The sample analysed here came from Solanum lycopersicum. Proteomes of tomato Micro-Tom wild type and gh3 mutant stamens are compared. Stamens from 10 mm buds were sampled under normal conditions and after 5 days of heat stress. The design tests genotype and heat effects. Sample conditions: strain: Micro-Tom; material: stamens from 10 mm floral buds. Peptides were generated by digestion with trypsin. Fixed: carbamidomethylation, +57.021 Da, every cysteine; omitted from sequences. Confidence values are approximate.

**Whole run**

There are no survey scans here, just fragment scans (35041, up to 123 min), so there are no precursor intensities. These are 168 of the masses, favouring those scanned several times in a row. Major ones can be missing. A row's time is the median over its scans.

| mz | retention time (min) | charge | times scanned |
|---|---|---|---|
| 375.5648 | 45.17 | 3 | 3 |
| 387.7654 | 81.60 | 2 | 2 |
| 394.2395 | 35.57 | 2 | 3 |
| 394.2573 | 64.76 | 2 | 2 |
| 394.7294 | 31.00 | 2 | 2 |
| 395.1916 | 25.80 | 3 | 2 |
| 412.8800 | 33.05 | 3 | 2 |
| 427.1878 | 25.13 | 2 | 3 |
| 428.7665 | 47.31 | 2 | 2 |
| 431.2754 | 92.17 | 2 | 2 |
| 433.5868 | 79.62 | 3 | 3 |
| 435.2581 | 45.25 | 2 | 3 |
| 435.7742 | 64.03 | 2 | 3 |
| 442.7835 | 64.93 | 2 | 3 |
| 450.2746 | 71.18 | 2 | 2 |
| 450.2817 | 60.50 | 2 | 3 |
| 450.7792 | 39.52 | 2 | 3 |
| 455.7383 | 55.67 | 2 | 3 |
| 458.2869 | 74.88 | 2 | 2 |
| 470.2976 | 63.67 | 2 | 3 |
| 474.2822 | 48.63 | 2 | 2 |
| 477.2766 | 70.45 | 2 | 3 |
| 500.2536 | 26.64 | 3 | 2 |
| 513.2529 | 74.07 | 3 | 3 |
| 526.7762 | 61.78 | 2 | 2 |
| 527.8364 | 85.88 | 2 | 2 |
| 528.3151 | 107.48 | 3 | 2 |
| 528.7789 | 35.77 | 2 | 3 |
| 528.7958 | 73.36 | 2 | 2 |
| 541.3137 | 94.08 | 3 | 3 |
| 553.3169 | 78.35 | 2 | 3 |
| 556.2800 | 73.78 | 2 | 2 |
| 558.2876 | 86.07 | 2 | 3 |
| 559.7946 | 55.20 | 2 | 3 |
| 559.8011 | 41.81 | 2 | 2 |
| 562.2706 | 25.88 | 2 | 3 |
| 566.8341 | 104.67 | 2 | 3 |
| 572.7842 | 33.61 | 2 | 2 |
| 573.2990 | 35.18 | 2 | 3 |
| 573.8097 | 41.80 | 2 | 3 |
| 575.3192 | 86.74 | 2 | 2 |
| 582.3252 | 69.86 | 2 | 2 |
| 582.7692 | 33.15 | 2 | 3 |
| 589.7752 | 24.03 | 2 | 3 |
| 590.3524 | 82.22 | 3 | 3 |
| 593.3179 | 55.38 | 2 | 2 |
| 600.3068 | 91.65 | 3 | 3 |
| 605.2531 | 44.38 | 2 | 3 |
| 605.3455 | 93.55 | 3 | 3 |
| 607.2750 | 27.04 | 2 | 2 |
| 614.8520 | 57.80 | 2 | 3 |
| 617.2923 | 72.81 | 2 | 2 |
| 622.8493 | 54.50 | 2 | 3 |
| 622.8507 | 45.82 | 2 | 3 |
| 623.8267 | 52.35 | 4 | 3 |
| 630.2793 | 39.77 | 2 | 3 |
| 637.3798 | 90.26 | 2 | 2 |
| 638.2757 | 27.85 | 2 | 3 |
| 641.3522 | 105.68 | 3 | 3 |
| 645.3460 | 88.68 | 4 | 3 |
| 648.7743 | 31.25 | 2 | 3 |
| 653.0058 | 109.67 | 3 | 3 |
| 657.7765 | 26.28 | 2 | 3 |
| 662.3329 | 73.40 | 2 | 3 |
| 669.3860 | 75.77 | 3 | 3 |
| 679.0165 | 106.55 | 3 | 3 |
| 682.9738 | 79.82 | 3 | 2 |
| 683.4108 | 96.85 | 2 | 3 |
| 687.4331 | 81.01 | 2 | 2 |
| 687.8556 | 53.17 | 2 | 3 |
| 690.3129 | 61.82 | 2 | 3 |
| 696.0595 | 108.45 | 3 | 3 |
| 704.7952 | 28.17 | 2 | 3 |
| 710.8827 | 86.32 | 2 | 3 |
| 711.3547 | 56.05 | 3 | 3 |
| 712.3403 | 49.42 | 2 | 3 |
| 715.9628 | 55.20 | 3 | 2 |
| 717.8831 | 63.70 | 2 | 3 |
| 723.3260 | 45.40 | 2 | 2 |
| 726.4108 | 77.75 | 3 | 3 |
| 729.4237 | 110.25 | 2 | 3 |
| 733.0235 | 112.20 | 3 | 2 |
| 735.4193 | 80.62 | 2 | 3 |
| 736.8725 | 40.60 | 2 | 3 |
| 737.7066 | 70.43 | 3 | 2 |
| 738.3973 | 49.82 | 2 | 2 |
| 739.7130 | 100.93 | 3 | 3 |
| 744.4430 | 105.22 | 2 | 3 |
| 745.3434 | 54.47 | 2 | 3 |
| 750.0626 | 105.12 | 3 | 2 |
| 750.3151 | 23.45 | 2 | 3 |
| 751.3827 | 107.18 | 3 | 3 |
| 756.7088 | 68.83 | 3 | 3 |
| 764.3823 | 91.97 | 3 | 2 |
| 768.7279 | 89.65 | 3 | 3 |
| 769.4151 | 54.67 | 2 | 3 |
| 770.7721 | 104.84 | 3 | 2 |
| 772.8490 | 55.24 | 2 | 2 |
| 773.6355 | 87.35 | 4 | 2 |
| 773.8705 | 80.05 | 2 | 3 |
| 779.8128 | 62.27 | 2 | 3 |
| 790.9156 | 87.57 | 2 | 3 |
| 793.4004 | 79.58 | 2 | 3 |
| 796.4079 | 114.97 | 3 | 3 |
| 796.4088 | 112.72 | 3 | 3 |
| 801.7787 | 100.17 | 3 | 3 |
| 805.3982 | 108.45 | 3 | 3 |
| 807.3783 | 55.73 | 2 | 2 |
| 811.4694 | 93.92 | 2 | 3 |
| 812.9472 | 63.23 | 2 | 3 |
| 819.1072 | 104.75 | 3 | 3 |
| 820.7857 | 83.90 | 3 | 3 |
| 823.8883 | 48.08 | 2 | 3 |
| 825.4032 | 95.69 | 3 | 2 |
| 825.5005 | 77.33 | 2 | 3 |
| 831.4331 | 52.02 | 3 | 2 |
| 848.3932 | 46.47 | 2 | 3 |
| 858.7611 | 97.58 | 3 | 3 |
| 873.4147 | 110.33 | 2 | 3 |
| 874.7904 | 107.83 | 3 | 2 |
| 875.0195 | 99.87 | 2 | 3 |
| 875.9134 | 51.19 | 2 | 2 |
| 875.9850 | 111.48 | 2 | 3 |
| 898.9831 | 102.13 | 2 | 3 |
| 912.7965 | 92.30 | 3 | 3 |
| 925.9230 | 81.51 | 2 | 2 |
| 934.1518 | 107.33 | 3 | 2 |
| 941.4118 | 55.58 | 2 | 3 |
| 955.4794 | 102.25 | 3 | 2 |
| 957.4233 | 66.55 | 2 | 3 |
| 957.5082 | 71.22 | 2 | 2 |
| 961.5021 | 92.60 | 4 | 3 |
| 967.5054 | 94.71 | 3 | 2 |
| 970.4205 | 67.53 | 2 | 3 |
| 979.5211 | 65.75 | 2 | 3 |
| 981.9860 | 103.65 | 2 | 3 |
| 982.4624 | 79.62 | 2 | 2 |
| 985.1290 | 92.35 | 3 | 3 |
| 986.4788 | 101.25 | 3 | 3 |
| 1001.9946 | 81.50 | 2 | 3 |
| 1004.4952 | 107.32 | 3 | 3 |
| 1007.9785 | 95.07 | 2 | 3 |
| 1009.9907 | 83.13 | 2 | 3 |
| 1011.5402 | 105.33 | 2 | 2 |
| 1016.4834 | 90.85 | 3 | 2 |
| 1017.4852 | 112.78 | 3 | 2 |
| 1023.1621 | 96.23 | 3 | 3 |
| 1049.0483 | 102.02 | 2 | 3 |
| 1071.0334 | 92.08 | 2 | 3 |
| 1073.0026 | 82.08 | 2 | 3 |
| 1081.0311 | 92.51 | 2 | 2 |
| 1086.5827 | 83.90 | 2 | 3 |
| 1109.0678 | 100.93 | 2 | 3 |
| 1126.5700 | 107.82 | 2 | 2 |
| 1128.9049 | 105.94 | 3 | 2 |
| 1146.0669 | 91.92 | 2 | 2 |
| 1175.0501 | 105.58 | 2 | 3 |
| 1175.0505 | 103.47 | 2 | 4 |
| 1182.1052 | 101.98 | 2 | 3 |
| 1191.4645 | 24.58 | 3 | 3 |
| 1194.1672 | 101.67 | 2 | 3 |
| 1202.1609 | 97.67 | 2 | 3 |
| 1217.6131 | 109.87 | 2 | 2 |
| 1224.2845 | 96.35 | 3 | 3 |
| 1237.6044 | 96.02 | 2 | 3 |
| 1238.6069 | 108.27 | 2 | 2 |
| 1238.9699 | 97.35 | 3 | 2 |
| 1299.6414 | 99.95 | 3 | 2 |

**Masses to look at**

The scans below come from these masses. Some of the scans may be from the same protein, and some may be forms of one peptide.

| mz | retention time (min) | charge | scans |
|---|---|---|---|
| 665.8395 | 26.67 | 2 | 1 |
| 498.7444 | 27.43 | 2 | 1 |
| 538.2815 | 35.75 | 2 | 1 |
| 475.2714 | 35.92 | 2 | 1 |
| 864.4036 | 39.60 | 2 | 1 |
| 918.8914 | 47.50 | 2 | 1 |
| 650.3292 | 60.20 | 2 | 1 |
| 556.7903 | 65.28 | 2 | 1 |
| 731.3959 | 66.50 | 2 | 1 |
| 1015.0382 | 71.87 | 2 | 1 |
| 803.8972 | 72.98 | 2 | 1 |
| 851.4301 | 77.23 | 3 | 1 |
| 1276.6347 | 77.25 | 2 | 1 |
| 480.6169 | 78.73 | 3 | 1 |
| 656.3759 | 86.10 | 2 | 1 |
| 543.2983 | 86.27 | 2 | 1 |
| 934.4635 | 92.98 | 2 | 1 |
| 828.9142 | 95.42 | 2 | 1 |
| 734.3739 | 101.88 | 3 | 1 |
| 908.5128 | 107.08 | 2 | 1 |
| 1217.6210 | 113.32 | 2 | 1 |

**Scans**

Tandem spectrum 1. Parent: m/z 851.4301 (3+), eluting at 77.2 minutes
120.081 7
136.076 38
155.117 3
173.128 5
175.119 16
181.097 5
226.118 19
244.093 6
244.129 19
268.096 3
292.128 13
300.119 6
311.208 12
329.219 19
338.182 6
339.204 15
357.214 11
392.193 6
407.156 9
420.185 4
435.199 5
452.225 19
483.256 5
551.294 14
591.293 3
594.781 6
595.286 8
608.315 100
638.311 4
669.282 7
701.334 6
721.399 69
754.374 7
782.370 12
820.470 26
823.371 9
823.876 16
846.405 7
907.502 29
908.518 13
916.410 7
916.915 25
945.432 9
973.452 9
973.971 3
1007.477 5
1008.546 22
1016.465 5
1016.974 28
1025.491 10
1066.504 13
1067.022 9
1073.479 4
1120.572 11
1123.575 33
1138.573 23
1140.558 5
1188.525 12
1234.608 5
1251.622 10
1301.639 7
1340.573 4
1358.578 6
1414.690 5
Possible sequences:
* VGSIPDSPTGGGIYQDTSVLGVNYR [90%]
Assignments: 608.315 = y5, 721.399 = y6, 136.076 = imm. Y, 1123.575 = y10, 907.502 = y8, 820.470 = y7, 1138.573 = b13, 1008.546 = y9, 329.219 = a4, 226.118 = b3-H2O, 244.129 = b3, 452.225 = y3, 175.119 = y1, 339.204 = b4-H2O, 551.294 = y4, 292.128 = int(YQ), 357.214 = b4, 1120.572 = b13-H2O, 1251.622 = y11, 1025.491 = b12, 407.156 = int(YQD), 1301.639 = b14, 244.093 = int(QD), 300.119 = int(PDS), 338.182 = y2, 1007.477 = b12-H2O, 1234.608 = y11-NH3, 483.256 = int(PTGGGI), 1414.690 = y12, 435.199 = y3-NH3, 638.311 = b7-H2O, 591.293 = y5-NH3

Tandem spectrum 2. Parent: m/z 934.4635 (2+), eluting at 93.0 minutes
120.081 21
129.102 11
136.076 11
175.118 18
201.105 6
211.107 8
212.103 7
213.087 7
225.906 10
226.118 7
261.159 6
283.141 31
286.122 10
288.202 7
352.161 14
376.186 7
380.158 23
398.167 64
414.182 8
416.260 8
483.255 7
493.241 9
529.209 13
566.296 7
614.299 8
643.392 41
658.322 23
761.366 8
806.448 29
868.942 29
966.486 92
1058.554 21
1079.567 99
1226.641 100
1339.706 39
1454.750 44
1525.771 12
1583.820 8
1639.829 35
Possible sequences:
* MPGGADLFICYGGIQLR [99%]
Assignments: 1226.641 = y10, 1079.567 = y9, 966.486 = y8, 398.167 = int(PGGAD), 1454.750 = y12, 643.392 = y6, 1339.706 = y11, 1639.829 = y15, 283.141 = int(PGGA), 806.448 = y7, 868.942 = y16^2+, 120.081 = imm. F, 175.118 = y1, 529.209 = b6, 1525.771 = y13, 136.076 = imm. Y, 286.122 = b3, 414.182 = b5, 416.260 = y3, 212.103 = int(PGG), 288.202 = y2, 376.186 = int(DLF), 261.159 = int(LF), 201.105 = a2

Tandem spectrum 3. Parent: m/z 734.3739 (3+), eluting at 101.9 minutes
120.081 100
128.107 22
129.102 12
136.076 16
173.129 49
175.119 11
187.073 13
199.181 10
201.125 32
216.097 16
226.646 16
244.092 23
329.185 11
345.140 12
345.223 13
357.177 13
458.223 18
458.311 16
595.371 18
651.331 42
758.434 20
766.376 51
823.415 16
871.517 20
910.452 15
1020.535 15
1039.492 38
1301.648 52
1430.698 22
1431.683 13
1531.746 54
Possible sequences:
* VTGGELITEGEDELYHLGIR [99%]
Assignments: 1531.746 = y13, 1301.648 = y11, 766.376 = y13^2+, 173.129 = a2, 651.331 = y11^2+, 201.125 = b2, 244.092 = int(GGE), 1430.698 = y12, 758.434 = y6, 871.517 = y7, 595.371 = y5, 216.097 = int(TGG), 136.076 = imm. Y, 458.311 = y4, 187.073 = int(GE), 345.223 = y3, 357.177 = int(GGEL), 345.140 = int(TGGE), 175.119 = y1

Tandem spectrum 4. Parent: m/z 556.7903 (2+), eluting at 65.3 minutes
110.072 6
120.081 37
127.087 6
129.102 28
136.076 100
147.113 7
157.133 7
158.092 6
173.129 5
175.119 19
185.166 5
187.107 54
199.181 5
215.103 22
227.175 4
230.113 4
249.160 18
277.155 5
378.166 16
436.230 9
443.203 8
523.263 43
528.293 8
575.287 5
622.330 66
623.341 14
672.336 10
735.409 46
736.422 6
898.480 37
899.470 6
Possible sequences:
* DVYLVSGGFR [99%]
Assignments: 136.076 = imm. Y, 622.330 = y6, 187.107 = a2, 735.409 = y7, 523.263 = y5, 898.480 = y8, 120.081 = imm. F, 215.103 = b2, 175.119 = y1, 249.160 = int(YL-CO), 378.166 = b3, 436.230 = y4, 158.092 = y1-NH3, 277.155 = int(YL)

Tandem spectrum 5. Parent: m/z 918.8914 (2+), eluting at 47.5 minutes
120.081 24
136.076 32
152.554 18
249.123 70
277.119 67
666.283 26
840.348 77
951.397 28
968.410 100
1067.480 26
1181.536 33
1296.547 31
Possible sequences:
* FEYTDNVQSSEMSSGR [90%]
Assignments: 968.410 = y9, 840.348 = y8, 249.123 = a2, 277.119 = b2, 1181.536 = y11, 136.076 = imm. Y, 1296.547 = y12, 1067.480 = y10, 666.283 = y6, 120.081 = imm. F

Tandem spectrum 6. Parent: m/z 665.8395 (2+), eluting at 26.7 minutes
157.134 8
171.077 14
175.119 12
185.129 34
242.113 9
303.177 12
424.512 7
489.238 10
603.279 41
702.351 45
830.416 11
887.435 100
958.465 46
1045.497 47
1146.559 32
Possible sequences:
* LATSAGQVNGEQR [99%]
Assignments: 887.435 = y8, 1045.497 = y10, 958.465 = y9, 702.351 = y6, 603.279 = y5, 185.129 = b2, 1146.559 = y11, 175.119 = y1, 303.177 = y2, 830.416 = y7, 489.238 = y4, 157.134 = a2

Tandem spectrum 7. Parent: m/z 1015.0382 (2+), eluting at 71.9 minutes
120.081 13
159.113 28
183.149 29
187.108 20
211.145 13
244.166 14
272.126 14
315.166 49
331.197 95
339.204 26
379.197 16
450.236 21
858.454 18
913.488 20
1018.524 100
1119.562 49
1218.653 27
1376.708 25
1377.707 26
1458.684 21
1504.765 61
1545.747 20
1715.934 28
Possible sequences:
* SVQPIGASAVTPFDNTLPSK [90%]
Assignments: 1018.524 = y9, 331.197 = y3, 1504.765 = y15, 315.166 = b3, 1119.562 = y10, 183.149 = int(PI-CO), 159.113 = a2, 1218.653 = y11, 339.204 = int(QPI), 1377.707 = y13 isotope, 1376.708 = y13, 187.108 = b2, 211.145 = int(PI), 120.081 = imm. F

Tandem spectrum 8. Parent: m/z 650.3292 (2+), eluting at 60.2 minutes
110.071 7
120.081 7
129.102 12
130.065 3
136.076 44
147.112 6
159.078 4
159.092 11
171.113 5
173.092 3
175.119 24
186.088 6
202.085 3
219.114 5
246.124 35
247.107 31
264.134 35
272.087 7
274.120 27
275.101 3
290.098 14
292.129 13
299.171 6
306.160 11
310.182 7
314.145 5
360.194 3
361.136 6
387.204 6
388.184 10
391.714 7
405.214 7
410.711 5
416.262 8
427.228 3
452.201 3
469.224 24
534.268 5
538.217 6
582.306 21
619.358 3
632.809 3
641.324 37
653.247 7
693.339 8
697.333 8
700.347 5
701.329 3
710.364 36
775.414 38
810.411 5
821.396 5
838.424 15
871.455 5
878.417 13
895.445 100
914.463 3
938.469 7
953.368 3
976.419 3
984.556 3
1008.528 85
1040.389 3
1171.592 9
Possible sequences:
* QYLGQQLYMR [99%]
Assignments: 895.445 = y7, 1008.528 = y8, 136.076 = imm. Y, 641.324 = p-H2O^2+, 710.364 = y5, 264.134 = a2, 274.120 = b2-H2O, 175.119 = y1, 469.224 = y3, 582.306 = y4, 838.424 = y6, 878.417 = y7-NH3, 292.129 = b2, 306.160 = y2, 388.184 = b3-NH3, 1171.592 = y9, 693.339 = y5-NH3, 405.214 = b3, 387.204 = b3-H2O, 299.171 = int(LGQ), 186.088 = int(GQ), 821.396 = y6-NH3, 700.347 = b6-H2O, 171.113 = int(LG), 314.145 = int(GQQ), 701.329 = b6-NH3, 427.228 = int(LGQQ), 275.101 = b2-NH3, 452.201 = y3-NH3
Apparently also in the isolation window: YPIEHGIVSNWDDM(ox)EK (3+, m/z 650.30): 147.112 = y1, 538.217 = y4, 653.247 = y5, 697.333 = b6, 810.411 = b7, 953.368 = y7

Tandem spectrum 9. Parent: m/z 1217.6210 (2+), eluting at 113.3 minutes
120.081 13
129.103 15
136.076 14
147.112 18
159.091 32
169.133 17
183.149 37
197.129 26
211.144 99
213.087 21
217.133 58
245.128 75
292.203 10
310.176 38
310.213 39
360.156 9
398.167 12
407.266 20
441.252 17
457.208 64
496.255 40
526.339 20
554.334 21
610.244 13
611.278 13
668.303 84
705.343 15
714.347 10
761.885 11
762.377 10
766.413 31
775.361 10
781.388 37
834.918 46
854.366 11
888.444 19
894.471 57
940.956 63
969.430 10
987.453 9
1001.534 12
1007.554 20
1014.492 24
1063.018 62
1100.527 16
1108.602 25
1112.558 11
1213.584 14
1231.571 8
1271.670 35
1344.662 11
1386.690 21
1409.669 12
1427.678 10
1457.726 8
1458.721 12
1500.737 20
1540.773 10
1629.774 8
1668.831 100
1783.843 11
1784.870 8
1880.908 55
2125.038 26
Possible sequences:
* IPVPFPDPANDYTILIGDWYK [99%]
Assignments: 1668.831 = y14, 211.144 = b2, 668.303 = y5, 245.128 = int(PF), 457.208 = int(PFPD), 940.956 = y16^2+, 1063.018 = y18^2+, 217.133 = int(PF-CO), 894.471 = y7, 1880.908 = y16, 834.918 = y14^2+, 496.255 = y3, 310.213 = b3, 310.176 = y2, 781.388 = y6, 183.149 = a2, 1271.670 = y10, 159.091 = imm. W, 766.413 = b7, 197.129 = int(PV), 1108.602 = y9, 1014.492 = y17^2+, 1386.690 = y11, 554.334 = b5, 213.087 = int(PD), 407.266 = b4, 1007.554 = y8, 1500.737 = y12, 526.339 = a5, 147.112 = y1, 441.252 = int(PVPF), 169.133 = int(PV-CO), 129.103 = y1-H2O, 136.076 = imm. Y, 120.081 = imm. F, 610.244 = int(PDPAND), 611.278 = y4, 398.167 = int(DPAN), 1409.669 = b13-H2O, 1112.558 = y19^2+, 1783.843 = y15, 1427.678 = b13, 1540.773 = b14, 292.203 = b3-H2O, 360.156 = int(FPD)

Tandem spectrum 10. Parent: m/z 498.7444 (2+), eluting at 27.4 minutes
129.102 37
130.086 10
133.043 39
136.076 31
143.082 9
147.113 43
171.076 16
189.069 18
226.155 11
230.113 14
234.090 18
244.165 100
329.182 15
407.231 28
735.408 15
Possible sequences:
* CTTQVYPK [99%]
Assignments: 244.165 = y2, 147.113 = y1, 133.043 = a1, 129.102 = y1-H2O, 136.076 = imm. Y, 407.231 = y3, 234.090 = a2, 329.182 = int(TQV), 735.408 = y6, 230.113 = int(TQ), 226.155 = y2-H2O, 130.086 = y1-NH3

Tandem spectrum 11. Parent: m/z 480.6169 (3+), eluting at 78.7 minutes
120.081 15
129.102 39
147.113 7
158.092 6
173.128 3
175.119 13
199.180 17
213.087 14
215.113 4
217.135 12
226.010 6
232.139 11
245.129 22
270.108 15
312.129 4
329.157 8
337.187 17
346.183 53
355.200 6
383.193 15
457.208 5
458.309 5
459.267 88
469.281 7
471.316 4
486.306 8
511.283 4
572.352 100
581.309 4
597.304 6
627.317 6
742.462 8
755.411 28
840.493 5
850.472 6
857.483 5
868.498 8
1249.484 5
Possible sequences:
* KLPFPDGILINGR [99%]
Assignments: 572.352 = y5, 459.267 = y4, 346.183 = y3, 755.411 = b7, 245.129 = int(PF), 120.081 = imm. F, 270.108 = int(PDG), 383.193 = int(PDGI), 213.087 = int(PD), 175.119 = y1, 217.135 = int(PF-CO), 232.139 = y2, 329.157 = y3-NH3, 486.306 = b4, 742.462 = y7, 868.498 = b8, 469.281 = b4-NH3, 850.472 = b8-H2O, 627.317 = int(PFPDGI), 158.092 = y1-NH3, 840.493 = a8, 857.483 = y8, 457.208 = int(PFPD), 215.113 = y2-NH3

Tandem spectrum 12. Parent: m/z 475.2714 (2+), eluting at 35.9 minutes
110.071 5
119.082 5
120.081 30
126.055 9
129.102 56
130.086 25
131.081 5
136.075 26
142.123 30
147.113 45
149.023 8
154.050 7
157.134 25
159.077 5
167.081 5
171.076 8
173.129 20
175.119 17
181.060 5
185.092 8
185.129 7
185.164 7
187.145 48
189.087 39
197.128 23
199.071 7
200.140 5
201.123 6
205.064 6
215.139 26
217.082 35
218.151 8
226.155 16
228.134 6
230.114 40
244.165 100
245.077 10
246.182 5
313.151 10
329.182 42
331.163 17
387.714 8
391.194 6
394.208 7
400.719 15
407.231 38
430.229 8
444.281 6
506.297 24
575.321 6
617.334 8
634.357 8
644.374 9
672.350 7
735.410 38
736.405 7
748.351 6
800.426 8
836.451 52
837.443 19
Possible sequences:
* ITTQVYPK [99%]
Assignments: 244.165 = y2, 129.102 = y1-H2O, 836.451 = y7, 187.145 = a2, 147.113 = y1, 329.182 = int(TQV), 230.114 = int(TQ), 735.410 = y6, 407.231 = y3, 136.075 = imm. Y, 215.139 = b2, 130.086 = y1-NH3, 506.297 = y4, 197.128 = b2-H2O, 331.163 = int(TTQ), 226.155 = y2-H2O, 313.151 = int(TTQ-H2O), 617.334 = y5-NH3, 430.229 = int(TTQV), 634.357 = y5, 391.194 = int(QVY), 228.134 = int(QV), 200.140 = int(QV-CO)

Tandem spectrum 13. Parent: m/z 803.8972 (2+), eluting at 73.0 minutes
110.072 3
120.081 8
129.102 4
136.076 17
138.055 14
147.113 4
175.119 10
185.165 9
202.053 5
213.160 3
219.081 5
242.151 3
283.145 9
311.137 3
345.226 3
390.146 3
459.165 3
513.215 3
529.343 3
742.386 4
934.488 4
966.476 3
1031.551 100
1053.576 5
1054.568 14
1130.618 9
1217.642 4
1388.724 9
Possible sequences:
* AM(ox)NGSVPFEEALAVR [99%]
Assignments: 1031.551 = y9, 175.119 = y1, 1130.618 = y10, 1388.724 = y13, 120.081 = imm. F, 219.081 = b2, 1217.642 = y11, 934.488 = y8, 390.146 = b4, 529.343 = y5, 459.165 = b5-H2O, 345.226 = y3

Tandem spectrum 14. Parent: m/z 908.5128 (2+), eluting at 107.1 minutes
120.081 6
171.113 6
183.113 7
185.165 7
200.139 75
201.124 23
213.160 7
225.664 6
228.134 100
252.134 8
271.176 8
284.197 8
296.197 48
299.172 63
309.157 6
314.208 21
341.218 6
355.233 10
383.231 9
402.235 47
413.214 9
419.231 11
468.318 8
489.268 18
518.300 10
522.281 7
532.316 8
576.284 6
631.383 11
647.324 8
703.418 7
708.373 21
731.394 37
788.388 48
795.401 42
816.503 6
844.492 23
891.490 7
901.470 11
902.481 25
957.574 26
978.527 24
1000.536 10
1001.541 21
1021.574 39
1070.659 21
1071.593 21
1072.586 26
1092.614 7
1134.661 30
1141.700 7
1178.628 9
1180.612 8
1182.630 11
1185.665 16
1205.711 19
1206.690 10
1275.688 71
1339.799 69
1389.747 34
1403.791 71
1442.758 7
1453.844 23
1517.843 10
Possible sequences:
* LSLINPSLSQLQDFLK [90%]
Assignments: 1275.688 = y11, 296.197 = b3-H2O, 1389.747 = y12, 978.527 = y8, 201.124 = b2, 314.208 = b3, 1178.628 = y10, 891.490 = y7, 183.113 = b2-H2O, 120.081 = imm. F
Apparently also in the isolation window: VIAAYLLAVLGGNASPSAK (2+, m/z 908.02): 213.160 = b2, 284.197 = b3, 355.233 = b4, 402.235 = y4, 489.268 = y5, 518.300 = b5, 631.383 = b6, 788.388 = y9, 901.470 = y10, 1000.536 = y11, 1141.700 = b12

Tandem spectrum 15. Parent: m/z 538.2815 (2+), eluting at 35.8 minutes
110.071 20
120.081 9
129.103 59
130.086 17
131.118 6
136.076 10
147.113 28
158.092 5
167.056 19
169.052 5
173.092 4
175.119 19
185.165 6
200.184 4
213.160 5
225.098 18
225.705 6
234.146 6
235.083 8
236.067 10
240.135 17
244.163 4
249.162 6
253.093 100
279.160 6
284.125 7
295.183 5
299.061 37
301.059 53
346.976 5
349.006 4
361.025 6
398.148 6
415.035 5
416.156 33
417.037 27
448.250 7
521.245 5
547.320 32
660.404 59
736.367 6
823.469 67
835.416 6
Possible sequences:
* DHYIVVSSR [99%]
Assignments: 253.093 = b2, 823.469 = y7, 660.404 = y6, 416.156 = b3, 547.320 = y5, 110.071 = imm. H, 175.119 = y1, 225.098 = a2, 136.076 = imm. Y, 235.083 = b2-H2O, 448.250 = y4, 398.148 = b3-H2O, 185.165 = int(IV-CO), 213.160 = int(IV), 158.092 = y1-NH3

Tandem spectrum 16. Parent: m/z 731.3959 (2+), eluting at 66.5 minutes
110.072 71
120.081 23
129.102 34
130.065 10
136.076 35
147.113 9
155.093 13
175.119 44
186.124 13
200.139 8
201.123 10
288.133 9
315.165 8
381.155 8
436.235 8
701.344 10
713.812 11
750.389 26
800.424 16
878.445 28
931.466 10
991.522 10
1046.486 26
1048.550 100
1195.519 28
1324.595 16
Possible sequences:
* ISNVGLQNSLNFR [99%]
Assignments: 1048.550 = y9, 175.119 = y1, 878.445 = y7, 750.389 = y6, 120.081 = imm. F, 991.522 = y8, 201.123 = b2, 436.235 = y3, 315.165 = b3

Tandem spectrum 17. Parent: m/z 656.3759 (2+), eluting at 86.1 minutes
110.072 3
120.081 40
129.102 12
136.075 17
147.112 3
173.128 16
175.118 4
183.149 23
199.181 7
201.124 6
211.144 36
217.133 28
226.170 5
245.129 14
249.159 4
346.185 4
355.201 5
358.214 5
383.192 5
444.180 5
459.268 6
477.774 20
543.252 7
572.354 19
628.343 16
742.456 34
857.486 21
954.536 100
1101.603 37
Relative to scan 11, the neutral mass is about 128.09 Da lighter. Recurring here: scan 11's y1, y3, y4, y5, y7 and y8. Moved by the same mass: scan 11's b4 to 358.214 (b3 here).
Possible sequences:
* LPFPDGILINGR [99%]
Assignments: 954.536 = y9, 120.081 = imm. F, 1101.603 = y10, 211.144 = b2, 742.456 = y7, 217.133 = int(PF-CO), 183.149 = a2, 857.486 = y8, 477.774 = y9^2+, 572.354 = y5, 245.129 = int(PF), 459.268 = y4, 383.192 = int(PDGI), 358.214 = b3, 346.185 = y3, 175.118 = y1

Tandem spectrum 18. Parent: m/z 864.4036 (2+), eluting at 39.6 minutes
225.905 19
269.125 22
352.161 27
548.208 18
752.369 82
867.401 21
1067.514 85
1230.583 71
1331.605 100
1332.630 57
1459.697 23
Possible sequences:
* GPNGATYTVDQGQTYR [90%]
Assignments: 1331.605 = y11, 1067.514 = y9, 752.369 = y6, 1230.583 = y10, 1459.697 = y13, 269.125 = b3, 867.401 = y7

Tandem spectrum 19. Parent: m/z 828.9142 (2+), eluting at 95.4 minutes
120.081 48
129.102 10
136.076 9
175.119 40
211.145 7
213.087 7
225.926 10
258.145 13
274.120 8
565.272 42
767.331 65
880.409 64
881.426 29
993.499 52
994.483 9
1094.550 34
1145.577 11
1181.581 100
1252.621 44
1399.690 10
Possible sequences:
* LGSFASTLISDFQDR [99%]
Assignments: 1181.581 = y10, 767.331 = y6, 880.409 = y7, 993.499 = y8, 120.081 = imm. F, 1252.621 = y11, 565.272 = y4, 175.119 = y1, 1094.550 = y9, 258.145 = b3, 1399.690 = y12

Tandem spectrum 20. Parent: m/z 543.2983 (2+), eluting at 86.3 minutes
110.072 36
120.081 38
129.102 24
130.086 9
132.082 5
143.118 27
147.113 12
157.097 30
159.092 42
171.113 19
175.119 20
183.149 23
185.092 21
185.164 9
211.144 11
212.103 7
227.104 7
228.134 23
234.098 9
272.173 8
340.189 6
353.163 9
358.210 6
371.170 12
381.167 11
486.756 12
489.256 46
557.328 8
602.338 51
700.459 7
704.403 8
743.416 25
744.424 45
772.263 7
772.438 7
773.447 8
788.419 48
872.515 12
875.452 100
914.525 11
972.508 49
Possible sequences:
* IPSWLAGWR [99%]
Assignments: 875.452 = y7, 602.338 = y5, 972.508 = y8, 788.419 = y6, 489.256 = y4, 159.092 = imm. W, 157.097 = int(PS-CO), 183.149 = a2, 185.092 = int(PS), 175.119 = y1, 371.170 = int(PSW), 486.756 = y8^2+, 211.144 = b2, 353.163 = int(PSW-H2O)

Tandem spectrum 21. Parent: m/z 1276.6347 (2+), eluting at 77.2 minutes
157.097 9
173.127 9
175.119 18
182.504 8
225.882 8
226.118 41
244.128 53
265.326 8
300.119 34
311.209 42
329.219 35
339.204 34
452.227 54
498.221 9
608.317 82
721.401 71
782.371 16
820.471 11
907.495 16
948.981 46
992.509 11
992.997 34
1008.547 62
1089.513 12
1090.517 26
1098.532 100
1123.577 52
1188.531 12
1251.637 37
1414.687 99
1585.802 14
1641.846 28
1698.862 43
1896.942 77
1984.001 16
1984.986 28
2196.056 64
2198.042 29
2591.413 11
The same neutral mass as scan 1, at another charge and at about the same time. Shared peaks include that scan's y5, y6, y7, y8, y9, y10, y11 and y12.
Possible sequences:
* VGSIPDSPTGGGIYQDTSVLGVNYR [99%]
Assignments: 1098.532 = y21^2+, 1414.687 = y12, 608.317 = y5, 1896.942 = y18, 721.401 = y6, 2196.056 = y21, 1008.547 = y9, 452.227 = y3, 244.128 = b3, 1123.577 = y10, 948.981 = y18^2+, 1698.862 = y16, 226.118 = b3-H2O, 1251.637 = y11, 339.204 = b4-H2O, 300.119 = int(PDS), 2198.042 = b23-NH3, 1984.986 = b21-NH3, 1641.846 = y15, 175.119 = y1, 1984.001 = y19, 907.495 = y8, 1089.513 = y21-H2O^2+, 820.471 = y7, 992.509 = y19^2+, 157.097 = b2, 498.221 = int(PDSPT)

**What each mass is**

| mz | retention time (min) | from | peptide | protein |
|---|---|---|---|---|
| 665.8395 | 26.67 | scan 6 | LATSAGQVNGEQR | a variant or close relative of Uncharacterized protein (A0A3Q7GAX3) |
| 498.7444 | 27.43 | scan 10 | CTTQVYPK | Uncharacterized protein (A0A3Q7GAX3) |
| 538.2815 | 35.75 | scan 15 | DHYIVVSSR | Uncharacterized protein (A0A3Q7GAX3) |
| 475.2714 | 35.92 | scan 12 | ITTQVYPK | a variant or close relative of Uncharacterized protein (A0A3Q7GAX3) |
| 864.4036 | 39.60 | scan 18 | GPNGATYTVDQGQTYR | a variant or close relative of Uncharacterized protein (A0A3Q7GAX3) |
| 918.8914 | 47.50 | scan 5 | FEYTDNVQSSEMSSGR | Arf-GAP domain-containing protein (A0A3Q7HGM9) |
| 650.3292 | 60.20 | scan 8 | QYLGQQLYMR | Uncharacterized protein (A0A3Q7GAX3) |
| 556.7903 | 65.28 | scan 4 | DVYLVSGGFR | phosphoserine phosphatase (A0A3Q7H0S8) |
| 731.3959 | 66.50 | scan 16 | ISNVGLQNSLNFR | Uncharacterized protein (A0A3Q7GAX3) |
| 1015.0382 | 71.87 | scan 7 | SVQPIGASAVTPFDNTLPSK | phosphoserine phosphatase (A0A3Q7H0S8) |
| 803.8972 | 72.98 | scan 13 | AM(ox)NGSVPFEEALAVR | phosphoserine phosphatase (A0A3Q7H0S8) |
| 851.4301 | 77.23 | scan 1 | VGSIPDSPTGGGIYQDTSVLGVNYR | Uncharacterized protein (A0A3Q7GAX3) |
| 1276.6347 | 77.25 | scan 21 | VGSIPDSPTGGGIYQDTSVLGVNYR | Uncharacterized protein (A0A3Q7GAX3) |
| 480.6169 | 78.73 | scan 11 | KLPFPDGILINGR | Uncharacterized protein (A0A3Q7GAX3) |
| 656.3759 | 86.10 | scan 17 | LPFPDGILINGR | Uncharacterized protein (A0A3Q7GAX3) |
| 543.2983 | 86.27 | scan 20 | IPSWLAGWR | Multiple inositol polyphosphate phosphatase 1 (A0A3Q7GVM9) |
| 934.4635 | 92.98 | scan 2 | MPGGADLFICYGGIQLR | phosphoserine phosphatase (A0A3Q7H0S8) |
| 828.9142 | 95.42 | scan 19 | LGSFASTLISDFQDR | Arf-GAP domain-containing protein (A0A3Q7HGM9) |
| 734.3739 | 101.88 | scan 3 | VTGGELITEGEDELYHLGIR | Multiple inositol polyphosphate phosphatase 1 (A0A3Q7GVM9) |
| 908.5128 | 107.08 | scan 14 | LSLINPSLSQLQDFLK | phosphoserine phosphatase (A0A3Q7H0S8) |
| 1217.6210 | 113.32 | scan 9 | IPVPFPDPANDYTILIGDWYK | Uncharacterized protein (A0A3Q7GAX3) |

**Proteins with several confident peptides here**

- Scans 1, 6, 8, 9, 10, 11, 12, 15, 16, 17, 18 and 21: 11 peptides of Uncharacterized protein (LOC778302, A0A3Q7GAX3) or of its close relatives.
- Scans 2, 4, 7, 13 and 14: 5 peptides of phosphoserine phosphatase (LOC101264434, A0A3Q7H0S8). These scans cover residues 56-75, 121-151, 173-182 and 257-273 of its 295 residues.
- Scans 3 and 20: 2 peptides of Multiple inositol polyphosphate phosphatase 1 (LOC101244492, A0A3Q7GVM9). These scans cover residues 100-108 and 115-134 of its 465 residues.
- Scans 5 and 19: 2 peptides of Arf-GAP domain-containing protein (LOC101261344, A0A3Q7HGM9). These scans cover residues 244-259 and 386-400 of its 402 residues.